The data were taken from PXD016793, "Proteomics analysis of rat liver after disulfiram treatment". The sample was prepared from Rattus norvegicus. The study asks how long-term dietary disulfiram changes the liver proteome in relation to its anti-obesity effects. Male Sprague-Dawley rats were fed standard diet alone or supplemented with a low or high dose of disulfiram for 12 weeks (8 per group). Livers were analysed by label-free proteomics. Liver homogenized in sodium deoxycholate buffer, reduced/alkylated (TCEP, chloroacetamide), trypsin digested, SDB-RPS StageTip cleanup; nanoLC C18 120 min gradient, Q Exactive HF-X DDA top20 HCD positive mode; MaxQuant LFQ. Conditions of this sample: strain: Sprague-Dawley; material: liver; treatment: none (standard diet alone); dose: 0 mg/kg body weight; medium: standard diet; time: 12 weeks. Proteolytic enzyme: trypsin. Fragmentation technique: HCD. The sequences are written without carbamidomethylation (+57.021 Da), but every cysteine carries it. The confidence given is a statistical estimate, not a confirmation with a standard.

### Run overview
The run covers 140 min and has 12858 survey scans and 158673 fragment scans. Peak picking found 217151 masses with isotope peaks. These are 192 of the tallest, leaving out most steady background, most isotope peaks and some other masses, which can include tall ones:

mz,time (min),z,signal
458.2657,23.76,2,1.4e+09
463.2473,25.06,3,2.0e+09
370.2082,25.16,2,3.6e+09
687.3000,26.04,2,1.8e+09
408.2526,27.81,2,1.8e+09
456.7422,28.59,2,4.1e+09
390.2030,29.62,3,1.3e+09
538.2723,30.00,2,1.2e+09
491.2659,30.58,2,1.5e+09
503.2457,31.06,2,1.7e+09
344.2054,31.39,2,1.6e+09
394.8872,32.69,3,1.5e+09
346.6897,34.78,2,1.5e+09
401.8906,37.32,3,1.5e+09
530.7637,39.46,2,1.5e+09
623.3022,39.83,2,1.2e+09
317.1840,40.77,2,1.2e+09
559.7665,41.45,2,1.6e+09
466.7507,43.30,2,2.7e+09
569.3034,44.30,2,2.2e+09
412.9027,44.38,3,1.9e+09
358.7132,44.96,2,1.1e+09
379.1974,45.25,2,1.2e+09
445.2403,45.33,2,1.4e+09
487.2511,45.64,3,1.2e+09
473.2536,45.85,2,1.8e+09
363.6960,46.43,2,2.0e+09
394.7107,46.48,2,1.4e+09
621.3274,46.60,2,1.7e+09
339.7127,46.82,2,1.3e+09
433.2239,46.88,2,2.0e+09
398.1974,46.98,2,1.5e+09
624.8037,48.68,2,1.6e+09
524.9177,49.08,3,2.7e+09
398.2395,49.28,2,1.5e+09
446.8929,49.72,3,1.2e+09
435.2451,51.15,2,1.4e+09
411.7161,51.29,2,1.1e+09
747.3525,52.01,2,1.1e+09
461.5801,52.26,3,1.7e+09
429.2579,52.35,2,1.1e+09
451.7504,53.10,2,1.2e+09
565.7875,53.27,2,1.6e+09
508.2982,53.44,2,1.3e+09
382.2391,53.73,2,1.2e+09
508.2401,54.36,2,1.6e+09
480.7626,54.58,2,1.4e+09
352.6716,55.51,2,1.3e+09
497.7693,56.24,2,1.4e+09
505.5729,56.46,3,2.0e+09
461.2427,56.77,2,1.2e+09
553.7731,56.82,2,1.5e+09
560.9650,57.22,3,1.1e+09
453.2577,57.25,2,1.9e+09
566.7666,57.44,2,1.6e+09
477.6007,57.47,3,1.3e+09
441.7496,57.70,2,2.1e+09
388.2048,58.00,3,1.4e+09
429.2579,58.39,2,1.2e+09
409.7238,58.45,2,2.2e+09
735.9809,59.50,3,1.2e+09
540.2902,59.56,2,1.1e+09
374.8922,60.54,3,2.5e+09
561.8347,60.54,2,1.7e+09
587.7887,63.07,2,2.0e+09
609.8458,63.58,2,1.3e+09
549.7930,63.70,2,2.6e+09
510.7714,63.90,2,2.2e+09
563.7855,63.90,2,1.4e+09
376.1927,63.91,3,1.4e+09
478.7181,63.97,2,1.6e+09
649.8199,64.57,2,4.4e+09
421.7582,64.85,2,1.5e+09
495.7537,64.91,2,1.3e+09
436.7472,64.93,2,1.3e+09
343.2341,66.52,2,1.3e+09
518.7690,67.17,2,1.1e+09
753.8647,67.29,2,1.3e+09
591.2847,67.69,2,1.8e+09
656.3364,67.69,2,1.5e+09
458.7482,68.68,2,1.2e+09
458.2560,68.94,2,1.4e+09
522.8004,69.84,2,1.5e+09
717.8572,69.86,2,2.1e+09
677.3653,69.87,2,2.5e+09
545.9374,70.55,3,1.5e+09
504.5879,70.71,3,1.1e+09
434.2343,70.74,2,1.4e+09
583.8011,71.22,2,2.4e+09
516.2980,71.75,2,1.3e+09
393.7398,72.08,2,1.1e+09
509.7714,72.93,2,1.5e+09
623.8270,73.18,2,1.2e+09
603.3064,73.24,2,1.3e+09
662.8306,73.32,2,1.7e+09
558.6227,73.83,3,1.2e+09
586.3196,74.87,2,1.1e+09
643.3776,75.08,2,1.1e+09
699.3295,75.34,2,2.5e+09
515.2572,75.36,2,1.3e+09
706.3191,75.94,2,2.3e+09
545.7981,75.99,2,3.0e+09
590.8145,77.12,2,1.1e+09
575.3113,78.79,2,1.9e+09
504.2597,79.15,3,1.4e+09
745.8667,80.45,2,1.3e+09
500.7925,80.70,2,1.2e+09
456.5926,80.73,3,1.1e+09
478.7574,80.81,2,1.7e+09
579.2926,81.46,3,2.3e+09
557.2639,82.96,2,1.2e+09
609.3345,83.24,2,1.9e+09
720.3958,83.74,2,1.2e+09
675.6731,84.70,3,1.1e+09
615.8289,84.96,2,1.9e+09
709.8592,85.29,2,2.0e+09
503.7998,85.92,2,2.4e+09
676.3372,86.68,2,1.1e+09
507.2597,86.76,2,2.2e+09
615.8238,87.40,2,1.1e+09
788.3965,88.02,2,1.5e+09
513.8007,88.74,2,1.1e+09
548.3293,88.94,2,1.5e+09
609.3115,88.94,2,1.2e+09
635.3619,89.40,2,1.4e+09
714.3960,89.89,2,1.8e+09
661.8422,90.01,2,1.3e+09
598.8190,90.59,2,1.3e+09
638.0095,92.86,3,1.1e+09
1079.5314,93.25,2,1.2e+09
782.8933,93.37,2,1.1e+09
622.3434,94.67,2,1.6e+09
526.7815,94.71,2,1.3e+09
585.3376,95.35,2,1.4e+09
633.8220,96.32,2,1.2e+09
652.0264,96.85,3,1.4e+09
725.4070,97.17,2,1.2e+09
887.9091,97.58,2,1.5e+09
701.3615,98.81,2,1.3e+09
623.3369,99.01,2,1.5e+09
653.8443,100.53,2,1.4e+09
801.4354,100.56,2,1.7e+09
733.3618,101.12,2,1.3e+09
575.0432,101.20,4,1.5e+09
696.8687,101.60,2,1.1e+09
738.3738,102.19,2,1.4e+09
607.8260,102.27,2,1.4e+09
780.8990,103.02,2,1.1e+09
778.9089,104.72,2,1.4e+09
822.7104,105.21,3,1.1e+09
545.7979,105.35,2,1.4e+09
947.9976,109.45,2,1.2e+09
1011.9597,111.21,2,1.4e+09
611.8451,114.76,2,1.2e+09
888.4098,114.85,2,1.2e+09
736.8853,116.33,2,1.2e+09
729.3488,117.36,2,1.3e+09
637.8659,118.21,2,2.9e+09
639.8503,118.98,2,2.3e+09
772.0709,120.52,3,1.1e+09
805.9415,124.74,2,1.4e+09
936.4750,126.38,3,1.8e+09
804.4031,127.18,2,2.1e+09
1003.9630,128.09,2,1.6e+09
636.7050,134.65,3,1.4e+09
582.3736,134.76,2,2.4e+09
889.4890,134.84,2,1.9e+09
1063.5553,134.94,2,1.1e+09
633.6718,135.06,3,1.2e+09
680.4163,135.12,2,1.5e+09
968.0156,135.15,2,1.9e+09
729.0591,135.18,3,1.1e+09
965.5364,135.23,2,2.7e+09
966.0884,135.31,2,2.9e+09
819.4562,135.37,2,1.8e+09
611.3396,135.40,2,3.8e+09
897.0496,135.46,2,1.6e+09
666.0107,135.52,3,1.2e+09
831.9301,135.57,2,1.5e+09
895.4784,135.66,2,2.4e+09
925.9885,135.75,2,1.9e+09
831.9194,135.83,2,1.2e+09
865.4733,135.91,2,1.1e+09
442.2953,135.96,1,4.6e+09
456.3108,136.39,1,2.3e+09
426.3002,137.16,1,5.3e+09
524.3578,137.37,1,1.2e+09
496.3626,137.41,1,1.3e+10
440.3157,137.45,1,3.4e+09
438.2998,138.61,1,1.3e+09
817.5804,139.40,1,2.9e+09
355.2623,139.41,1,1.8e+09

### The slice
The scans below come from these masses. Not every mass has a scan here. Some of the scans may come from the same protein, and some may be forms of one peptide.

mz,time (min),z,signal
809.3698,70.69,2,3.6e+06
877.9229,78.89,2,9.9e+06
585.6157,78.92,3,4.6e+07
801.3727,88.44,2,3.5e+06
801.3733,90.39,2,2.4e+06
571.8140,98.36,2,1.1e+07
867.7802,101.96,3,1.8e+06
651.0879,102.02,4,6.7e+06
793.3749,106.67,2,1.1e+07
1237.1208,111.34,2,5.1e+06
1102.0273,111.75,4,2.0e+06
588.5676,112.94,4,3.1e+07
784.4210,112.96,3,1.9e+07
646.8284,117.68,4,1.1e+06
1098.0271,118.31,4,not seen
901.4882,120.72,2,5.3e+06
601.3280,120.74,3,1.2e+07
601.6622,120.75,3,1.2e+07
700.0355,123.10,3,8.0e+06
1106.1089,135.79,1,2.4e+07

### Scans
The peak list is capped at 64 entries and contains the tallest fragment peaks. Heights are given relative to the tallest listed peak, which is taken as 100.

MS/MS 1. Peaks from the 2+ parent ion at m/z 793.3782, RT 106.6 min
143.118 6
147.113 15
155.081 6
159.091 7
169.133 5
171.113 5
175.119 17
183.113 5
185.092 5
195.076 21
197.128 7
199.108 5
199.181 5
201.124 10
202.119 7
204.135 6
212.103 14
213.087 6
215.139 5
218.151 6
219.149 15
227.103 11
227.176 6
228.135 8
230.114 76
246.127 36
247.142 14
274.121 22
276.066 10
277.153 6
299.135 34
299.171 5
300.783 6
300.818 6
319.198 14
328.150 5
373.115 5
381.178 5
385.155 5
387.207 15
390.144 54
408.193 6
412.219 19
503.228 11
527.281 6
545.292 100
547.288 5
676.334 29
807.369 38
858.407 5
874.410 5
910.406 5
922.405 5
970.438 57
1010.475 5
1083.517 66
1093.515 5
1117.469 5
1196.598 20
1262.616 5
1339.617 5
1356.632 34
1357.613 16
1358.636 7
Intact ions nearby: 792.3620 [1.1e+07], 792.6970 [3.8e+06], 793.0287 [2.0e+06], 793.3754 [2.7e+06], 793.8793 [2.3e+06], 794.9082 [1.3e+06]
Likeliest peptide: TQCILYMMPETAK, firm, 99%
Protein: Glycine N-acyltransferase-like protein (Glyatl1, B1H250)
Labelled peaks: 147.113: y1, 199.108: internal-PE-CO, 199.181: internal-IL-CO, 201.124: y2-NH3, 202.119: a2, 212.103: b2-H2O, 213.087: b2-NH3, 218.151: y2, 227.103: internal-PE, 227.176: internal-IL, 230.114: b2, 246.127: internal-CI-CO, 274.121: internal-CI, 277.153: internal-LY, 319.198: y3, 328.150: internal-PET, 373.115: b3-NH3, 387.207: internal-CIL, 390.144: b3, 408.193: internal-LYM, 503.228: b4, 527.281: y5-H2O, 545.292: y5, 676.334: y6, 807.369: y7, 910.406: b7, 970.438: y8, 1083.517: y9, 1196.598: y10, 1339.617: y11-NH3, 1356.632: y11

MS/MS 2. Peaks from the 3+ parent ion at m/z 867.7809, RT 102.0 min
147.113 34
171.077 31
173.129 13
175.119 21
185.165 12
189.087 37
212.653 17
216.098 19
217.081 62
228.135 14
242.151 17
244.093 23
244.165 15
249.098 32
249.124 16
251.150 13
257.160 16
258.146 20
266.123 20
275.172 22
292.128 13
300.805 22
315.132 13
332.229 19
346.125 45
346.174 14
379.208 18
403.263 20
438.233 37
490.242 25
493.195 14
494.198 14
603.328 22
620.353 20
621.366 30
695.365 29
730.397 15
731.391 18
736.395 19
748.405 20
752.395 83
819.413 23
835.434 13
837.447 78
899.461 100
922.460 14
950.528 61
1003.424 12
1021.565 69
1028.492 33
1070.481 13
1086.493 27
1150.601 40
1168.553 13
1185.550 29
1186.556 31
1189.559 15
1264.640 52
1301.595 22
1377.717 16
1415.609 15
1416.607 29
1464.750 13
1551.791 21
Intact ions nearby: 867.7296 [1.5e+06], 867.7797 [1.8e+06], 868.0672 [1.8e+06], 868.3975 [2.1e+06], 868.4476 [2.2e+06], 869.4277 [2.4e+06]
Likeliest peptide: QHLQIQSSQSSLNEAITDFAAGKK, firm, 99%
Protein: Glycine N-acyltransferase-like protein (Glyatl1, B1H250)
Labelled peaks: 147.113: y1, 189.087: internal-TD-CO, 216.098: internal-QS, 217.081: internal-TD, 228.135: internal-LN, 244.093: internal-NE, 249.098: b2-NH3, 251.150: internal-HL, 257.160: internal-AGK, 266.123: b2, 332.229: y3, 379.208: b3, 403.263: y4, 490.242: b4-NH3, 603.328: b5-NH3, 620.353: b5, 621.366: y6, 730.397: b6-H2O, 731.391: b6-NH3, 736.395: y7, 748.405: b6, 835.434: b7, 837.447: y8, 922.460: b8, 950.528: y9, 1021.565: y10, 1150.601: y11, 1264.640: y12, 1377.717: y13, 1464.750: y14, 1551.791: y15

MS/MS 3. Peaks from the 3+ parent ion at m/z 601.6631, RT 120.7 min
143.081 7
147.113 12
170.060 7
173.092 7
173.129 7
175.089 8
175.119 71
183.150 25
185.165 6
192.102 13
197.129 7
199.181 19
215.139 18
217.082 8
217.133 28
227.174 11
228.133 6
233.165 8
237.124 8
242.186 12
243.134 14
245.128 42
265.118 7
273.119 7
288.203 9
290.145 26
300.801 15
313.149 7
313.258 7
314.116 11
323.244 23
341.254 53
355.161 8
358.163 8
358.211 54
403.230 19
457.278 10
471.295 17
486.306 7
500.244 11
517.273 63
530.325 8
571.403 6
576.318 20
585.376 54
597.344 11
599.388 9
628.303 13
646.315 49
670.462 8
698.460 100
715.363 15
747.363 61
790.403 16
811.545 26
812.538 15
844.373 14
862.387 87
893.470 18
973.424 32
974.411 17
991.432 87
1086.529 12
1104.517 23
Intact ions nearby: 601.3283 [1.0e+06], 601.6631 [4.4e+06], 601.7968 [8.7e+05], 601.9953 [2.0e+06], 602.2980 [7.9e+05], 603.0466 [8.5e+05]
Likeliest peptide: KLVPFLLEDTENLDR as its M+1 isotope, firm, 99%
Protein: Glycine N-acyltransferase-like protein (Glyatl1, B1H250)
Labelled peaks: 175.119: y1, 197.129: internal-VP, 199.181: internal-LL-CO, 215.139: internal-LE-CO, 217.082: internal-DT, 217.133: internal-PF-CO, 227.174: internal-LL, 228.133: internal-NL, 242.186: b2, 243.134: internal-LE, 245.128: internal-PF, 273.119: y2-NH3, 290.145: y2, 313.258: a3, 323.244: b3-H2O, 341.254: b3, 358.163: internal-LED, 358.211: internal-PFL, 403.230: y3, 457.278: internal-LVPF, 471.295: internal-PFLL, 500.244: y4-NH3, 517.273: y4, 585.376: b5, 628.303: y5-H2O, 646.315: y5, 670.462: a6, 698.460: b6, 715.363: internal-PFLLED, 747.363: y6, 811.545: b7, 844.373: y7-H2O, 862.387: y7, 973.424: y8-H2O, 974.411: y8-NH3, 991.432: y8, 1104.517: y9

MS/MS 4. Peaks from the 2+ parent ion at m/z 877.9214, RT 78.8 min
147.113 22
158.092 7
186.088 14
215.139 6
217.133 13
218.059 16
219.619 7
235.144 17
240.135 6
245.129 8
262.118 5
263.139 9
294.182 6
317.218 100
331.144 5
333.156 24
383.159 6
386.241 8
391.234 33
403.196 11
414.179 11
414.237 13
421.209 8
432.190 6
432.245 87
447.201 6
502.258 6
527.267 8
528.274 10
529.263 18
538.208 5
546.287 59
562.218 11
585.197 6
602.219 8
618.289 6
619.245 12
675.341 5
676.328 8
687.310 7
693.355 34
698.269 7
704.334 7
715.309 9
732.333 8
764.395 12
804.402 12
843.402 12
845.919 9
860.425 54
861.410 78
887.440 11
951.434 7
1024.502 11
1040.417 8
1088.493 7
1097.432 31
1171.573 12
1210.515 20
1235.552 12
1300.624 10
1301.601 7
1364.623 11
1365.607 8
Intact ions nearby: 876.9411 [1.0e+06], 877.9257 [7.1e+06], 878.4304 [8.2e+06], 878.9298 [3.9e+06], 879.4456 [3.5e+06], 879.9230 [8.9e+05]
Likeliest peptide: VYGTVFHM(+15.99)NQGNPFK, firm, 99%
Protein: Glycine N-acyltransferase-like protein (Glyatl1, B1H250)
Labelled peaks: 147.113: y1, 235.144: a2, 245.129: b2-H2O, 263.139: b2, 294.182: y2, 391.234: y3, 403.196: b4-H2O, 421.209: b4, 618.289: y10^2, 804.402: b7, 845.919: precursor-CH4SO^2, 887.440: y8-CH4SO, 951.434: b8, 1024.502: y9-CH4SO, 1088.493: y9, 1235.552: y10
Probably mixed in: GCITIIGGGDTATCCAK, charge 2, m/z 877.89; its peaks: 218.059: b2, 331.144: b3, 432.190: b4, 538.208: y4, 1040.417: y10, 1097.432: y11, 1210.515: y12

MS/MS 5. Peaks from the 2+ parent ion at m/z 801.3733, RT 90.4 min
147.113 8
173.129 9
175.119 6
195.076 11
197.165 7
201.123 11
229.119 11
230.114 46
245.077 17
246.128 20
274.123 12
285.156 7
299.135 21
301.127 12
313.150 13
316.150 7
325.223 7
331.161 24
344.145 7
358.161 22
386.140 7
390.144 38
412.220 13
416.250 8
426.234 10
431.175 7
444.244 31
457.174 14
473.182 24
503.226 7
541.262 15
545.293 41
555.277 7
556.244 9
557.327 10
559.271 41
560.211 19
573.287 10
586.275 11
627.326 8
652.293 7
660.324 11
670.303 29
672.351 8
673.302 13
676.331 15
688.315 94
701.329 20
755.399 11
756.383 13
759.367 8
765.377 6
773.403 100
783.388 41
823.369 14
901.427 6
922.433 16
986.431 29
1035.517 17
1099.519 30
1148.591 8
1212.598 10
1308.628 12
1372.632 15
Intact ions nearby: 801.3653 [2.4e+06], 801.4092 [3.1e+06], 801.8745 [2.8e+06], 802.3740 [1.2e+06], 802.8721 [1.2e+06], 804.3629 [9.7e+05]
Relative to scan 1, this peptide measures about 15.99 Da heavier. The peaks in common include scan 1's b2, b3, b4, y1, y5 and y6. Shifted by that mass: that scan's y7 to 823.369, y8 to 986.431, y9 to 1099.519, y10 to 1212.598, y11 to 1372.632.
Likeliest peptide: TQCILYM(+15.99)MPETAK, firm, 98%
Protein: Glycine N-acyltransferase-like protein (Glyatl1, B1H250)
Labelled peaks: 147.113: y1, 201.123: y2-NH3, 230.114: b2, 390.144: b3, 503.226: b4, 541.262: y9-H2O^2, 545.293: y5, 676.331: y6, 759.367: y7-CH4SO, 823.369: y7, 922.433: y8-CH4SO, 986.431: y8, 1035.517: y9-CH4SO, 1099.519: y9, 1212.598: y10, 1308.628: y11-CH4SO, 1372.632: y11

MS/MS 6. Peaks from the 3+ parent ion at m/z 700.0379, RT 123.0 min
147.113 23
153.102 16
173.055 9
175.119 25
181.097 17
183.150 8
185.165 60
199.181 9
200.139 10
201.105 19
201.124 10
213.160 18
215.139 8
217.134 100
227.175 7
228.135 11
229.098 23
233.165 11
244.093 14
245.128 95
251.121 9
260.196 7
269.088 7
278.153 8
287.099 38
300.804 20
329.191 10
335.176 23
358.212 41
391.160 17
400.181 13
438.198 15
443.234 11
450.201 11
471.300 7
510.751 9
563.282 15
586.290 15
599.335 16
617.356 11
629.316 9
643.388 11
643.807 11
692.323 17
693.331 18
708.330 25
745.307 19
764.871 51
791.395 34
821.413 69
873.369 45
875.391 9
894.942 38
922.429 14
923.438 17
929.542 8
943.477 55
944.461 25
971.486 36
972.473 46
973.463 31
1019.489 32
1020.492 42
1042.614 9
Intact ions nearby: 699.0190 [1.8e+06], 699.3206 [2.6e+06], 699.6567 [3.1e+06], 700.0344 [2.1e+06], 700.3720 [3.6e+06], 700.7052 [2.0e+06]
Likeliest peptide: LVPFLLEDTENLDRNPGR, firm, 99%
Protein: Glycine N-acyltransferase-like protein (Glyatl1, B1H250)
Labelled peaks: 175.119: y1, 185.165: a2, 213.160: b2, 329.191: y3, 358.212: internal-PFL, 443.234: y4, 471.300: internal-PFLL, 586.290: y10^2, 599.335: y5, 629.316: y16^3, 643.807: y11^2, 708.330: y12^2, 764.871: y13^2, 821.413: y14^2, 894.942: y15^2, 943.477: y16^2

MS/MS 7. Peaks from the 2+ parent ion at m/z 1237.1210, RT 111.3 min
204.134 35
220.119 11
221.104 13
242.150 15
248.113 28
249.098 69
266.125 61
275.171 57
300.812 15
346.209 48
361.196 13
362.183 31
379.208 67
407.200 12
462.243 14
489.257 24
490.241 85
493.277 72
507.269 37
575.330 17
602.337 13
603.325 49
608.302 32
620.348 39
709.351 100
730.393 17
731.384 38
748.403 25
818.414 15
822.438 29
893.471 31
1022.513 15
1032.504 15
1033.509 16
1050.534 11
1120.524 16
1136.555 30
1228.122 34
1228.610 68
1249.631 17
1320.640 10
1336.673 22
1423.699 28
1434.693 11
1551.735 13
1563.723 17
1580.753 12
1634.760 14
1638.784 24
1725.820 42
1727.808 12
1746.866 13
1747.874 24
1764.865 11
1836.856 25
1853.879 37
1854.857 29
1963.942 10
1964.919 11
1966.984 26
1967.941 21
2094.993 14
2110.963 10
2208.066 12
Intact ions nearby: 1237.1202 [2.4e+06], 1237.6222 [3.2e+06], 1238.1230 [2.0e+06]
Relative to scan 2, this peptide measures about 128.09 Da lighter. Shared peaks include scan 2's b2, b3, b5 and b6. Shifted by that mass: scan 2's y3 to 204.134 (y2 here), y4 to 275.171 (y3 here), y6 to 493.277 (y5 here), y7 to 608.302 (y6 here), y8 to 709.351 (y7 here).
Likeliest peptide: QHLQIQSSQSSLNEAITDFAAGK, firm, 99%
Protein: Glycine N-acyltransferase-like protein (Glyatl1, B1H250)
Labelled peaks: 204.134: y2, 242.150: internal-LQ, 248.113: b2-H2O, 249.098: b2-NH3, 266.125: b2, 275.171: y3, 346.209: y4, 361.196: b3-H2O, 362.183: b3-NH3, 379.208: b3, 489.257: b4-H2O, 490.241: b4-NH3, 493.277: y5, 507.269: b4, 602.337: b5-H2O, 603.325: b5-NH3, 608.302: y6, 620.348: b5, 709.351: y7, 730.393: b6-H2O, 731.384: b6-NH3, 748.403: b6, 818.414: b7-NH3, 822.438: y8, 893.471: y9, 1022.513: y10, 1032.504: b9-H2O, 1033.509: b9-NH3, 1050.534: b9, 1120.524: b10-NH3, 1136.555: y11, 1228.122: precursor-H2O^2, 1228.610: precursor-NH3^2, 1249.631: y12, 1320.640: b12-NH3, 1336.673: y13, 1423.699: y14, 1434.693: b13-NH3, 1551.735: y15, 1563.723: b14-NH3, 1580.753: b14, 1634.760: b15-NH3, 1638.784: y16, 1725.820: y17, 1746.866: b16-H2O, 1747.874: b16-NH3, 1764.865: b16, 1836.856: y18-NH3, 1853.879: y18, 1963.942: b18-NH3, 1966.984: y19, 2094.993: y20, 2110.963: b19-NH3

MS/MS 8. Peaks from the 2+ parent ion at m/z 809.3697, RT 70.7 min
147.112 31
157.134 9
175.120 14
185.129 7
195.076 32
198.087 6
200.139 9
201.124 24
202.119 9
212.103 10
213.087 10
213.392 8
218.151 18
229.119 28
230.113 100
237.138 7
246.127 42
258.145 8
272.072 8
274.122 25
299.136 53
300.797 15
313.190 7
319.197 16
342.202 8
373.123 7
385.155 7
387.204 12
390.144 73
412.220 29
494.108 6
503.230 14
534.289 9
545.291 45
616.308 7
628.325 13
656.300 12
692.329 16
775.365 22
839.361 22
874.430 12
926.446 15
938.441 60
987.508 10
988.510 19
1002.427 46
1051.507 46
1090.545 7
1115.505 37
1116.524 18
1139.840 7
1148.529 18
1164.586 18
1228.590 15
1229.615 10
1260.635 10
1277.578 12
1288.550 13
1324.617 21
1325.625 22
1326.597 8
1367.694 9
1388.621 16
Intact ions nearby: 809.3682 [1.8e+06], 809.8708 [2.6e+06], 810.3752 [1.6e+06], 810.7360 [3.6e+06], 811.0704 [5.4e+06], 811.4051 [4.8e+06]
Relative to scan 5, the neutral mass is about 15.99 Da heavier. Shared peaks include scan 5's b2, b3, b4, y1 and y5. Moved by the same mass: that scan's y6 to 692.329, y7 to 839.361, y8 to 1002.427, y9 to 1115.505, y10 to 1228.590.
Likeliest peptide: TQCILYM(+15.99)M(+15.99)PETAK, firm, 99%
Protein: Glycine N-acyltransferase-like protein (Glyatl1, B1H250)
Labelled peaks: 147.112: y1, 200.139: y2-H2O, 201.124: y2-NH3, 202.119: a2, 212.103: b2-H2O, 213.087: b2-NH3, 218.151: y2, 230.113: b2, 246.127: internal-CI-CO, 274.122: internal-CI, 319.197: y3, 387.204: internal-CIL, 390.144: b3, 503.230: b4, 545.291: y5, 616.308: b5, 628.325: y6-CH4SO, 692.329: y6, 775.365: y7-CH4SO, 839.361: y7, 1002.427: y8, 1051.507: y9-CH4SO, 1115.505: y9, 1164.586: y10-CH4SO, 1228.590: y10, 1324.617: y11-CH4SO, 1325.625: y11-CH4SO 13C, 1388.621: y11

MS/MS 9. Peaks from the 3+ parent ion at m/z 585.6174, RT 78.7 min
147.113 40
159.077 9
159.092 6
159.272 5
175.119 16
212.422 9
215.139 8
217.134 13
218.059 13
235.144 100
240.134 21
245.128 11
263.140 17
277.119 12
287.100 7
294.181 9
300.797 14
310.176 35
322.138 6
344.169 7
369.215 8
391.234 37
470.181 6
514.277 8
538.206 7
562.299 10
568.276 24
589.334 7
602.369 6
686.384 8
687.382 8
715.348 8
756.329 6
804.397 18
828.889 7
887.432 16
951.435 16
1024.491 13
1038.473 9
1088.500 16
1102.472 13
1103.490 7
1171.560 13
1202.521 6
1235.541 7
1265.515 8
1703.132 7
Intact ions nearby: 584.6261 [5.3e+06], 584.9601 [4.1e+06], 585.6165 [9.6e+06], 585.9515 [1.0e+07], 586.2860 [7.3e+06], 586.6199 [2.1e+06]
The same neutral mass as scan 4, at another charge and at about the same time. Shared peaks include that scan's b2, b7, b8, y1, y2, y3, y9 and y10.
Likeliest peptide: VYGTVFHM(+15.99)NQGNPFK, firm, 99%
Protein: Glycine N-acyltransferase-like protein (Glyatl1, B1H250)
Labelled peaks: 147.113: y1, 159.077: internal-GT, 235.144: a2, 245.128: b2-H2O, 263.140: b2, 294.181: y2, 322.138: internal-YGT, 391.234: y3, 562.299: y5, 804.397: b7, 887.432: y8-CH4SO, 951.435: b8, 1024.491: y9-CH4SO, 1088.500: y9, 1171.560: y10-CH4SO, 1235.541: y10

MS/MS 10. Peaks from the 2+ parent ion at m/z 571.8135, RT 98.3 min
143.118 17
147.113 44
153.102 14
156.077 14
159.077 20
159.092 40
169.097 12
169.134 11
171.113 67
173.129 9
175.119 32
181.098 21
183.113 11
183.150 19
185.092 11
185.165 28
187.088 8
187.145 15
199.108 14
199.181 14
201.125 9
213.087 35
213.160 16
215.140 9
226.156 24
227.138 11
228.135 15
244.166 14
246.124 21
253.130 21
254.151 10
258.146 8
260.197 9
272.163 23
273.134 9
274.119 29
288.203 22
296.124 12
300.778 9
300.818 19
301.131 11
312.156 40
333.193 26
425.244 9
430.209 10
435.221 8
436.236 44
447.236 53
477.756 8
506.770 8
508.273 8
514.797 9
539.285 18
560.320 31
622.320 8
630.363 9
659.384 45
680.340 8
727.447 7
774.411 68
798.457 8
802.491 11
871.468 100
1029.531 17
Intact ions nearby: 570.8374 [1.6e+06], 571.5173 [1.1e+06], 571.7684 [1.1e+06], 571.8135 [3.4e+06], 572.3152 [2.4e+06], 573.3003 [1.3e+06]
Likeliest peptide: LGTPDVINWK, firm, 99%
Protein: Glycine N-acyltransferase-like protein (Glyatl1, B1H250)
Labelled peaks: 143.118: a2, 147.113: y1, 153.102: b2-H2O, 159.077: internal-GT, 159.092: immonium W, 171.113: b2, 181.098: internal-TP-H2O, 185.092: internal-PD-CO, 185.165: internal-VI-CO, 199.108: internal-TP, 213.087: internal-PD, 213.160: internal-VI, 228.135: internal-IN, 244.166: a3, 254.151: b3-H2O, 272.163: b3, 273.134: internal-NW-CO, 301.131: internal-NW, 312.156: internal-PDV, 333.193: y2, 430.209: y3-NH3, 436.236: y7^2, 447.236: y3, 477.756: y8-H2O^2, 539.285: internal-PDVIN, 560.320: y4, 659.384: y5, 774.411: y6, 871.468: y7, 1029.531: y9

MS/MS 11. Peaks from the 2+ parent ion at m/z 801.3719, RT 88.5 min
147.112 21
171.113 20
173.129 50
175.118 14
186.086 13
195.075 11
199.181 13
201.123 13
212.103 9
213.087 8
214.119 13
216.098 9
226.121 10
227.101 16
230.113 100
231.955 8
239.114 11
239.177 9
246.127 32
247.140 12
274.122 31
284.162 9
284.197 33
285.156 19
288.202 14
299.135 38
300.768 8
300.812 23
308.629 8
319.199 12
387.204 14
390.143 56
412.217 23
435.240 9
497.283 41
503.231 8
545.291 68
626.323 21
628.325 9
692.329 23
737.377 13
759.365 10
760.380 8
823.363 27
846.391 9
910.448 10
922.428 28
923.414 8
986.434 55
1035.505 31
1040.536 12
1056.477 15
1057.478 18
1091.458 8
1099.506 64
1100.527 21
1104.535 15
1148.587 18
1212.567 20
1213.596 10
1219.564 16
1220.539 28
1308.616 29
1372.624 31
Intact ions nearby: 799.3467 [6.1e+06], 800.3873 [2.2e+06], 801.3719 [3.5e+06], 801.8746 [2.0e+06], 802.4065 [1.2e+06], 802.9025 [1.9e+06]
Same precursor as scan 5, but 2 min earlier. A modification may sit on another residue here, which would move the fragments between the two sites. Recurring here: scan 5's b3, b4, y1, y5, y7, y8, y9 and y11.
Likeliest peptide: TQCILYMM(+15.99)PETAK, good, 95%
Protein: Glycine N-acyltransferase-like protein (Glyatl1, B1H250)
Labelled peaks: 147.112: y1, 201.123: y2-NH3, 212.103: b2-H2O, 213.087: b2-NH3, 230.113: b2, 319.199: y3, 387.204: internal-CIL, 390.143: b3, 503.231: b4, 545.291: y5, 628.325: y6-CH4SO, 692.329: y6, 759.365: y7-CH4SO, 823.363: y7, 922.428: y8-CH4SO, 986.434: y8, 1099.506: y9, 1372.624: y11

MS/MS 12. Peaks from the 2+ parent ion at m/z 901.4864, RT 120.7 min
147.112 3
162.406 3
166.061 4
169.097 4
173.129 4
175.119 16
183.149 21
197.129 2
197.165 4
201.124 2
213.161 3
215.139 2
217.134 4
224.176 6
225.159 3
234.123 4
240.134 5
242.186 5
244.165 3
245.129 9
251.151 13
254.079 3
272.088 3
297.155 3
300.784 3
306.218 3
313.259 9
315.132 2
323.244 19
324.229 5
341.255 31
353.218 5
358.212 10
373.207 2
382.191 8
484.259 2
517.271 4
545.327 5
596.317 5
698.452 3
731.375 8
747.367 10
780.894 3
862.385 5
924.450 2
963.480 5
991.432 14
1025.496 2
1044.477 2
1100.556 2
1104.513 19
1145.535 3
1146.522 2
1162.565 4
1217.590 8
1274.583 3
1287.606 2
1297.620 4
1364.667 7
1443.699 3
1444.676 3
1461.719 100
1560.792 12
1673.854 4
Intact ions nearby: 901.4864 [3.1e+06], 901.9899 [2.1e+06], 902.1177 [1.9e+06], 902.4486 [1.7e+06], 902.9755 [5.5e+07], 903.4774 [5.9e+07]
Likeliest peptide: KLVPFLLEDTENLDR, firm, 99%
Protein: Glycine N-acyltransferase-like protein (Glyatl1, B1H250)
Labelled peaks: 175.119: y1, 197.129: internal-VP, 213.161: internal-LV, 217.134: internal-PF-CO, 224.176: b2-H2O, 225.159: b2-NH3, 242.186: b2, 245.129: internal-PF, 313.259: a3, 323.244: b3-H2O, 324.229: b3-NH3, 341.255: b3, 358.212: internal-PFL, 517.271: y4, 698.452: b6, 731.375: y12^2, 747.367: y6, 780.894: y13^2, 862.385: y7, 991.432: y8, 1104.513: y9, 1217.590: y10, 1364.667: y11, 1443.699: y12-H2O, 1444.676: y12-NH3, 1461.719: y12, 1560.792: y13, 1673.854: y14

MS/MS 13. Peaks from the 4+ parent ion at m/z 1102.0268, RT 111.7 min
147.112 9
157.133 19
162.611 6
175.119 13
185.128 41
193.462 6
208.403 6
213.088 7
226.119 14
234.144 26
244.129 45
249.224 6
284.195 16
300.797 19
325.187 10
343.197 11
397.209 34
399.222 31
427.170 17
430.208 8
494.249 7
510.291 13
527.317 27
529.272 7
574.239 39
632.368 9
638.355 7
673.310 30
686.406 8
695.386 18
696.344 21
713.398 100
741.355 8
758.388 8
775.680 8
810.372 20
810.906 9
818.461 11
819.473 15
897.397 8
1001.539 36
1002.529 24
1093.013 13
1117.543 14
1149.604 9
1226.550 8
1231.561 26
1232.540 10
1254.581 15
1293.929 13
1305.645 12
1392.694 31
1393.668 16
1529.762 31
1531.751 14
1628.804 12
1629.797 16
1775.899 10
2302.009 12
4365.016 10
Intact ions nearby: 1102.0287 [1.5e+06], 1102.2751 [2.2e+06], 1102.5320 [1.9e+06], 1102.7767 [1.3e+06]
Likeliest peptide: ALVDKWPDFNTVVVRPQEQDM(+15.99)ADDLDHHTNTYQIYSK, good, 90%
Protein: Glycine N-acyltransferase-like protein (Glyatl1, B1H250)
Labelled peaks: 147.112: y1, 157.133: a2, 185.128: b2, 234.144: y2, 284.195: b3, 343.197: internal-VDK, 397.209: y3, 399.222: b4, 430.208: internal-DKW, 510.291: y4, 527.317: b5, 529.272: internal-VDKW, 638.355: y5, 695.386: b6-H2O, 696.344: y11^2, 713.398: b6, 1117.543: y9, 1231.561: y31^3, 1393.668: b24^2

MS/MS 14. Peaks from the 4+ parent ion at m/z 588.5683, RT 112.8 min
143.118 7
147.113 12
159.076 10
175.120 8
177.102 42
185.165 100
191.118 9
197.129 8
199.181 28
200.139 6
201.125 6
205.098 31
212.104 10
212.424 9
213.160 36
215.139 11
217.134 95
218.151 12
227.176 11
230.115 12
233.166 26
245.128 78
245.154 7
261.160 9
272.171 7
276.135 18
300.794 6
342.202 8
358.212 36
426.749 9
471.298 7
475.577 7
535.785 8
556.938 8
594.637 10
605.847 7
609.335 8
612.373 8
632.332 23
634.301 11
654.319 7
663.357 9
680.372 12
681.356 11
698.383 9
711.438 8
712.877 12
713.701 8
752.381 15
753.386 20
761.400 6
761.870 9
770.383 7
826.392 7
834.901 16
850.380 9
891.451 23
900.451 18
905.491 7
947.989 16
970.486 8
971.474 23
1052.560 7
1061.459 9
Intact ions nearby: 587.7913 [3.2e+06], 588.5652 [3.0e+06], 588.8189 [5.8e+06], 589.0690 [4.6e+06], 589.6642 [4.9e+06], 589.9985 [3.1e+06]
Against scan 6, this peptide measures about 253.15 Da heavier. Shared peaks include that scan's b2 and y1. Shifted by that mass, divided by the ion's charge: that scan's y10^2 to 712.877 (y12^2 here), y11^2 to 770.383 (y13^2 here), y12^2 to 834.901 (y14^2 here), y13^2 to 891.451 (y15^2 here), y14^2 to 947.989 (y16^2 here).
Likeliest peptide: LVPFLLEDTENLDRNPGRPR, firm, 99%
Protein: Glycine N-acyltransferase-like protein (Glyatl1, B1H250)
Labelled peaks: 175.120: y1, 185.165: a2, 213.160: b2, 272.171: y2, 358.212: internal-PFL, 426.749: y7^2, 471.298: internal-PFLL, 475.577: y12^3, 556.938: y14^3, 594.637: y15^3, 632.332: y16^3, 681.356: y17^3, 712.877: y12^2, 713.701: y18^3, 761.870: y13-NH3^2, 770.383: y13^2, 826.392: y14-NH3^2, 834.901: y14^2, 891.451: y15^2, 947.989: y16^2

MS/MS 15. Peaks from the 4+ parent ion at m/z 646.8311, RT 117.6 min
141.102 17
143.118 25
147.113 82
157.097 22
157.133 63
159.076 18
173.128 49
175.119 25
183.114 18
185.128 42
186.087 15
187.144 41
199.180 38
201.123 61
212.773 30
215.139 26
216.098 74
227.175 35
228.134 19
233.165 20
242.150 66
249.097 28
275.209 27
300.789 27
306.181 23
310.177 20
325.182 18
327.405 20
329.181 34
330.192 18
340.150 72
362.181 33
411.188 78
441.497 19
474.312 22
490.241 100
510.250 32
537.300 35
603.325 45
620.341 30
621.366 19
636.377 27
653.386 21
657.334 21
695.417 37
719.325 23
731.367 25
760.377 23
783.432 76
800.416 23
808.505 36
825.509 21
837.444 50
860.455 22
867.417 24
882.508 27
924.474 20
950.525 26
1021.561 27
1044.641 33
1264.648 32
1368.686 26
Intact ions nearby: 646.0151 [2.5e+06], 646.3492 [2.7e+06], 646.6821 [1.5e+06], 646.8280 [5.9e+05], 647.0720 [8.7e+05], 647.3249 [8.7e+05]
Against scan 2, this peptide measures about 17.03 Da lighter. Shared peaks include that scan's y1, y6, y8, y9, y10 and y12. Moved by the same mass: that scan's b2 to 249.097, b3 to 362.181, b5 to 603.325.
Likeliest peptide: (-17.03)-QHLQIQSSQSSLNEAITDFAAGKK, firm, 99%
Protein: Glycine N-acyltransferase-like protein (Glyatl1, B1H250)
Labelled peaks: 147.113: y1, 249.097: b2, 275.209: y2, 329.181: internal-IQS, 362.181: b3, 490.241: b4, 603.325: b5, 621.366: y6, 800.416: b7-H2O, 837.444: y8, 950.525: y9, 1021.561: y10, 1264.648: y12

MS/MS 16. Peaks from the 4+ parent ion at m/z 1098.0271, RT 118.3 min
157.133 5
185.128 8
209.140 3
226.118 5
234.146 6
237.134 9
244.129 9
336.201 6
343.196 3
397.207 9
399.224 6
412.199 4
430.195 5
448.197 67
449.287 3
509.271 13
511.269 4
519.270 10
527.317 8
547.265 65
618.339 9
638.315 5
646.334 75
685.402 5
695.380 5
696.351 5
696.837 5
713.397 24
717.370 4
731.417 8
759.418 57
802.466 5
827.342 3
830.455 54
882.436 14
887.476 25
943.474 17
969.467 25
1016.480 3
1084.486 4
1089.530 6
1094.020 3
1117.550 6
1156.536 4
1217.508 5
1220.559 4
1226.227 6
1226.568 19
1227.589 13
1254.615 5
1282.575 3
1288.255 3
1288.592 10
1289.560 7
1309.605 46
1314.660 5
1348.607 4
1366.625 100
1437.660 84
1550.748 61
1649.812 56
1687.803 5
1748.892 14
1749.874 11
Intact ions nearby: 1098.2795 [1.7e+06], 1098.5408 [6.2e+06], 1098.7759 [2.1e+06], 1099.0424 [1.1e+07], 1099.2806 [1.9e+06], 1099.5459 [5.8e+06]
Relative to scan 13, this peptide measures about 16.00 Da lighter. The peaks in common include scan 13's b2, b4, b5, b6, y2, y3 and y9. Shifted by that mass, divided by the ion's charge: that scan's y31^3 to 1226.227.
Likeliest peptide: ALVDKWPDFNTVVVRPQEQDMADDLDHHTNTYQIYSK, good, 90%
Protein: Glycine N-acyltransferase-like protein (Glyatl1, B1H250)
Labelled peaks: 157.133: a2, 185.128: b2, 234.146: y2, 397.207: y3, 399.224: b4, 527.317: b5, 685.402: a6, 695.380: b6-H2O, 713.397: b6, 1117.550: y9, 1226.227: y31^3, 1226.568: y31^3 13C, 1254.615: y10, 1288.255: y32^3, 1288.592: y32^3 13C
Probably mixed in: YFHVVIAGPQDSPFEGGTFK, charge 2, m/z 1098.55; its peaks: 448.197: b3, 509.271: y5, 547.265: b4, 638.315: y6, 646.334: b5, 759.418: b6, 830.455: b7, 882.436: y8, 887.476: b8, 969.467: y9, 1084.486: y10, 1309.605: y12, 1366.625: y13, 1437.660: y14, 1550.748: y15, 1649.812: y16, 1687.803: b15, 1748.892: y17

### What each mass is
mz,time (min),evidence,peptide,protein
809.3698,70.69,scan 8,TQCILYM(+15.99)M(+15.99)PETAK,Glyatl1
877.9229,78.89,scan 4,VYGTVFHM(+15.99)NQGNPFK,Glyatl1
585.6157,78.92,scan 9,VYGTVFHM(+15.99)NQGNPFK,Glyatl1
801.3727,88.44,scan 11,TQCILYMM(+15.99)PETAK,Glyatl1
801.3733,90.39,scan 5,TQCILYM(+15.99)MPETAK,Glyatl1
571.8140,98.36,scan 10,LGTPDVINWK,Glyatl1
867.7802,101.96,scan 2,QHLQIQSSQSSLNEAITDFAAGKK,Glyatl1
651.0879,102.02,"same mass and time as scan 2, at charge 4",QHLQIQSSQSSLNEAITDFAAGKK,Glyatl1
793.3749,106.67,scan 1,TQCILYMMPETAK,Glyatl1
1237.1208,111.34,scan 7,QHLQIQSSQSSLNEAITDFAAGK,Glyatl1
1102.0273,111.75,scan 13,ALVDKWPDFNTVVVRPQEQDM(+15.99)ADDLDHHTNTYQIYSK,Glyatl1
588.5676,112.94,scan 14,LVPFLLEDTENLDRNPGRPR,Glyatl1
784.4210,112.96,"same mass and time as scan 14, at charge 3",LVPFLLEDTENLDRNPGRPR,Glyatl1
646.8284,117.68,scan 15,(-17.03)-QHLQIQSSQSSLNEAITDFAAGKK,Glyatl1
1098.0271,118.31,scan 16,ALVDKWPDFNTVVVRPQEQDMADDLDHHTNTYQIYSK,Glyatl1
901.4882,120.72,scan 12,KLVPFLLEDTENLDR,Glyatl1
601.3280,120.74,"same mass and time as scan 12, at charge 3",KLVPFLLEDTENLDR,Glyatl1
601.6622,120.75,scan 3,KLVPFLLEDTENLDR as its M+1 isotope,Glyatl1
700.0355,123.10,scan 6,LVPFLLEDTENLDRNPGR,Glyatl1
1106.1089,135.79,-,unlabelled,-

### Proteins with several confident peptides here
- Scans 1, 2, 3, 4, 5, 6, 7, 8, 9, 10, 11, 12, 13, 14, 15 and 16: 9 peptides of Glycine N-acyltransferase-like protein (Glyatl1, B1H250). These scans cover residues 27-41, 44-80, 89-122 and 128-161 of its 296 residues.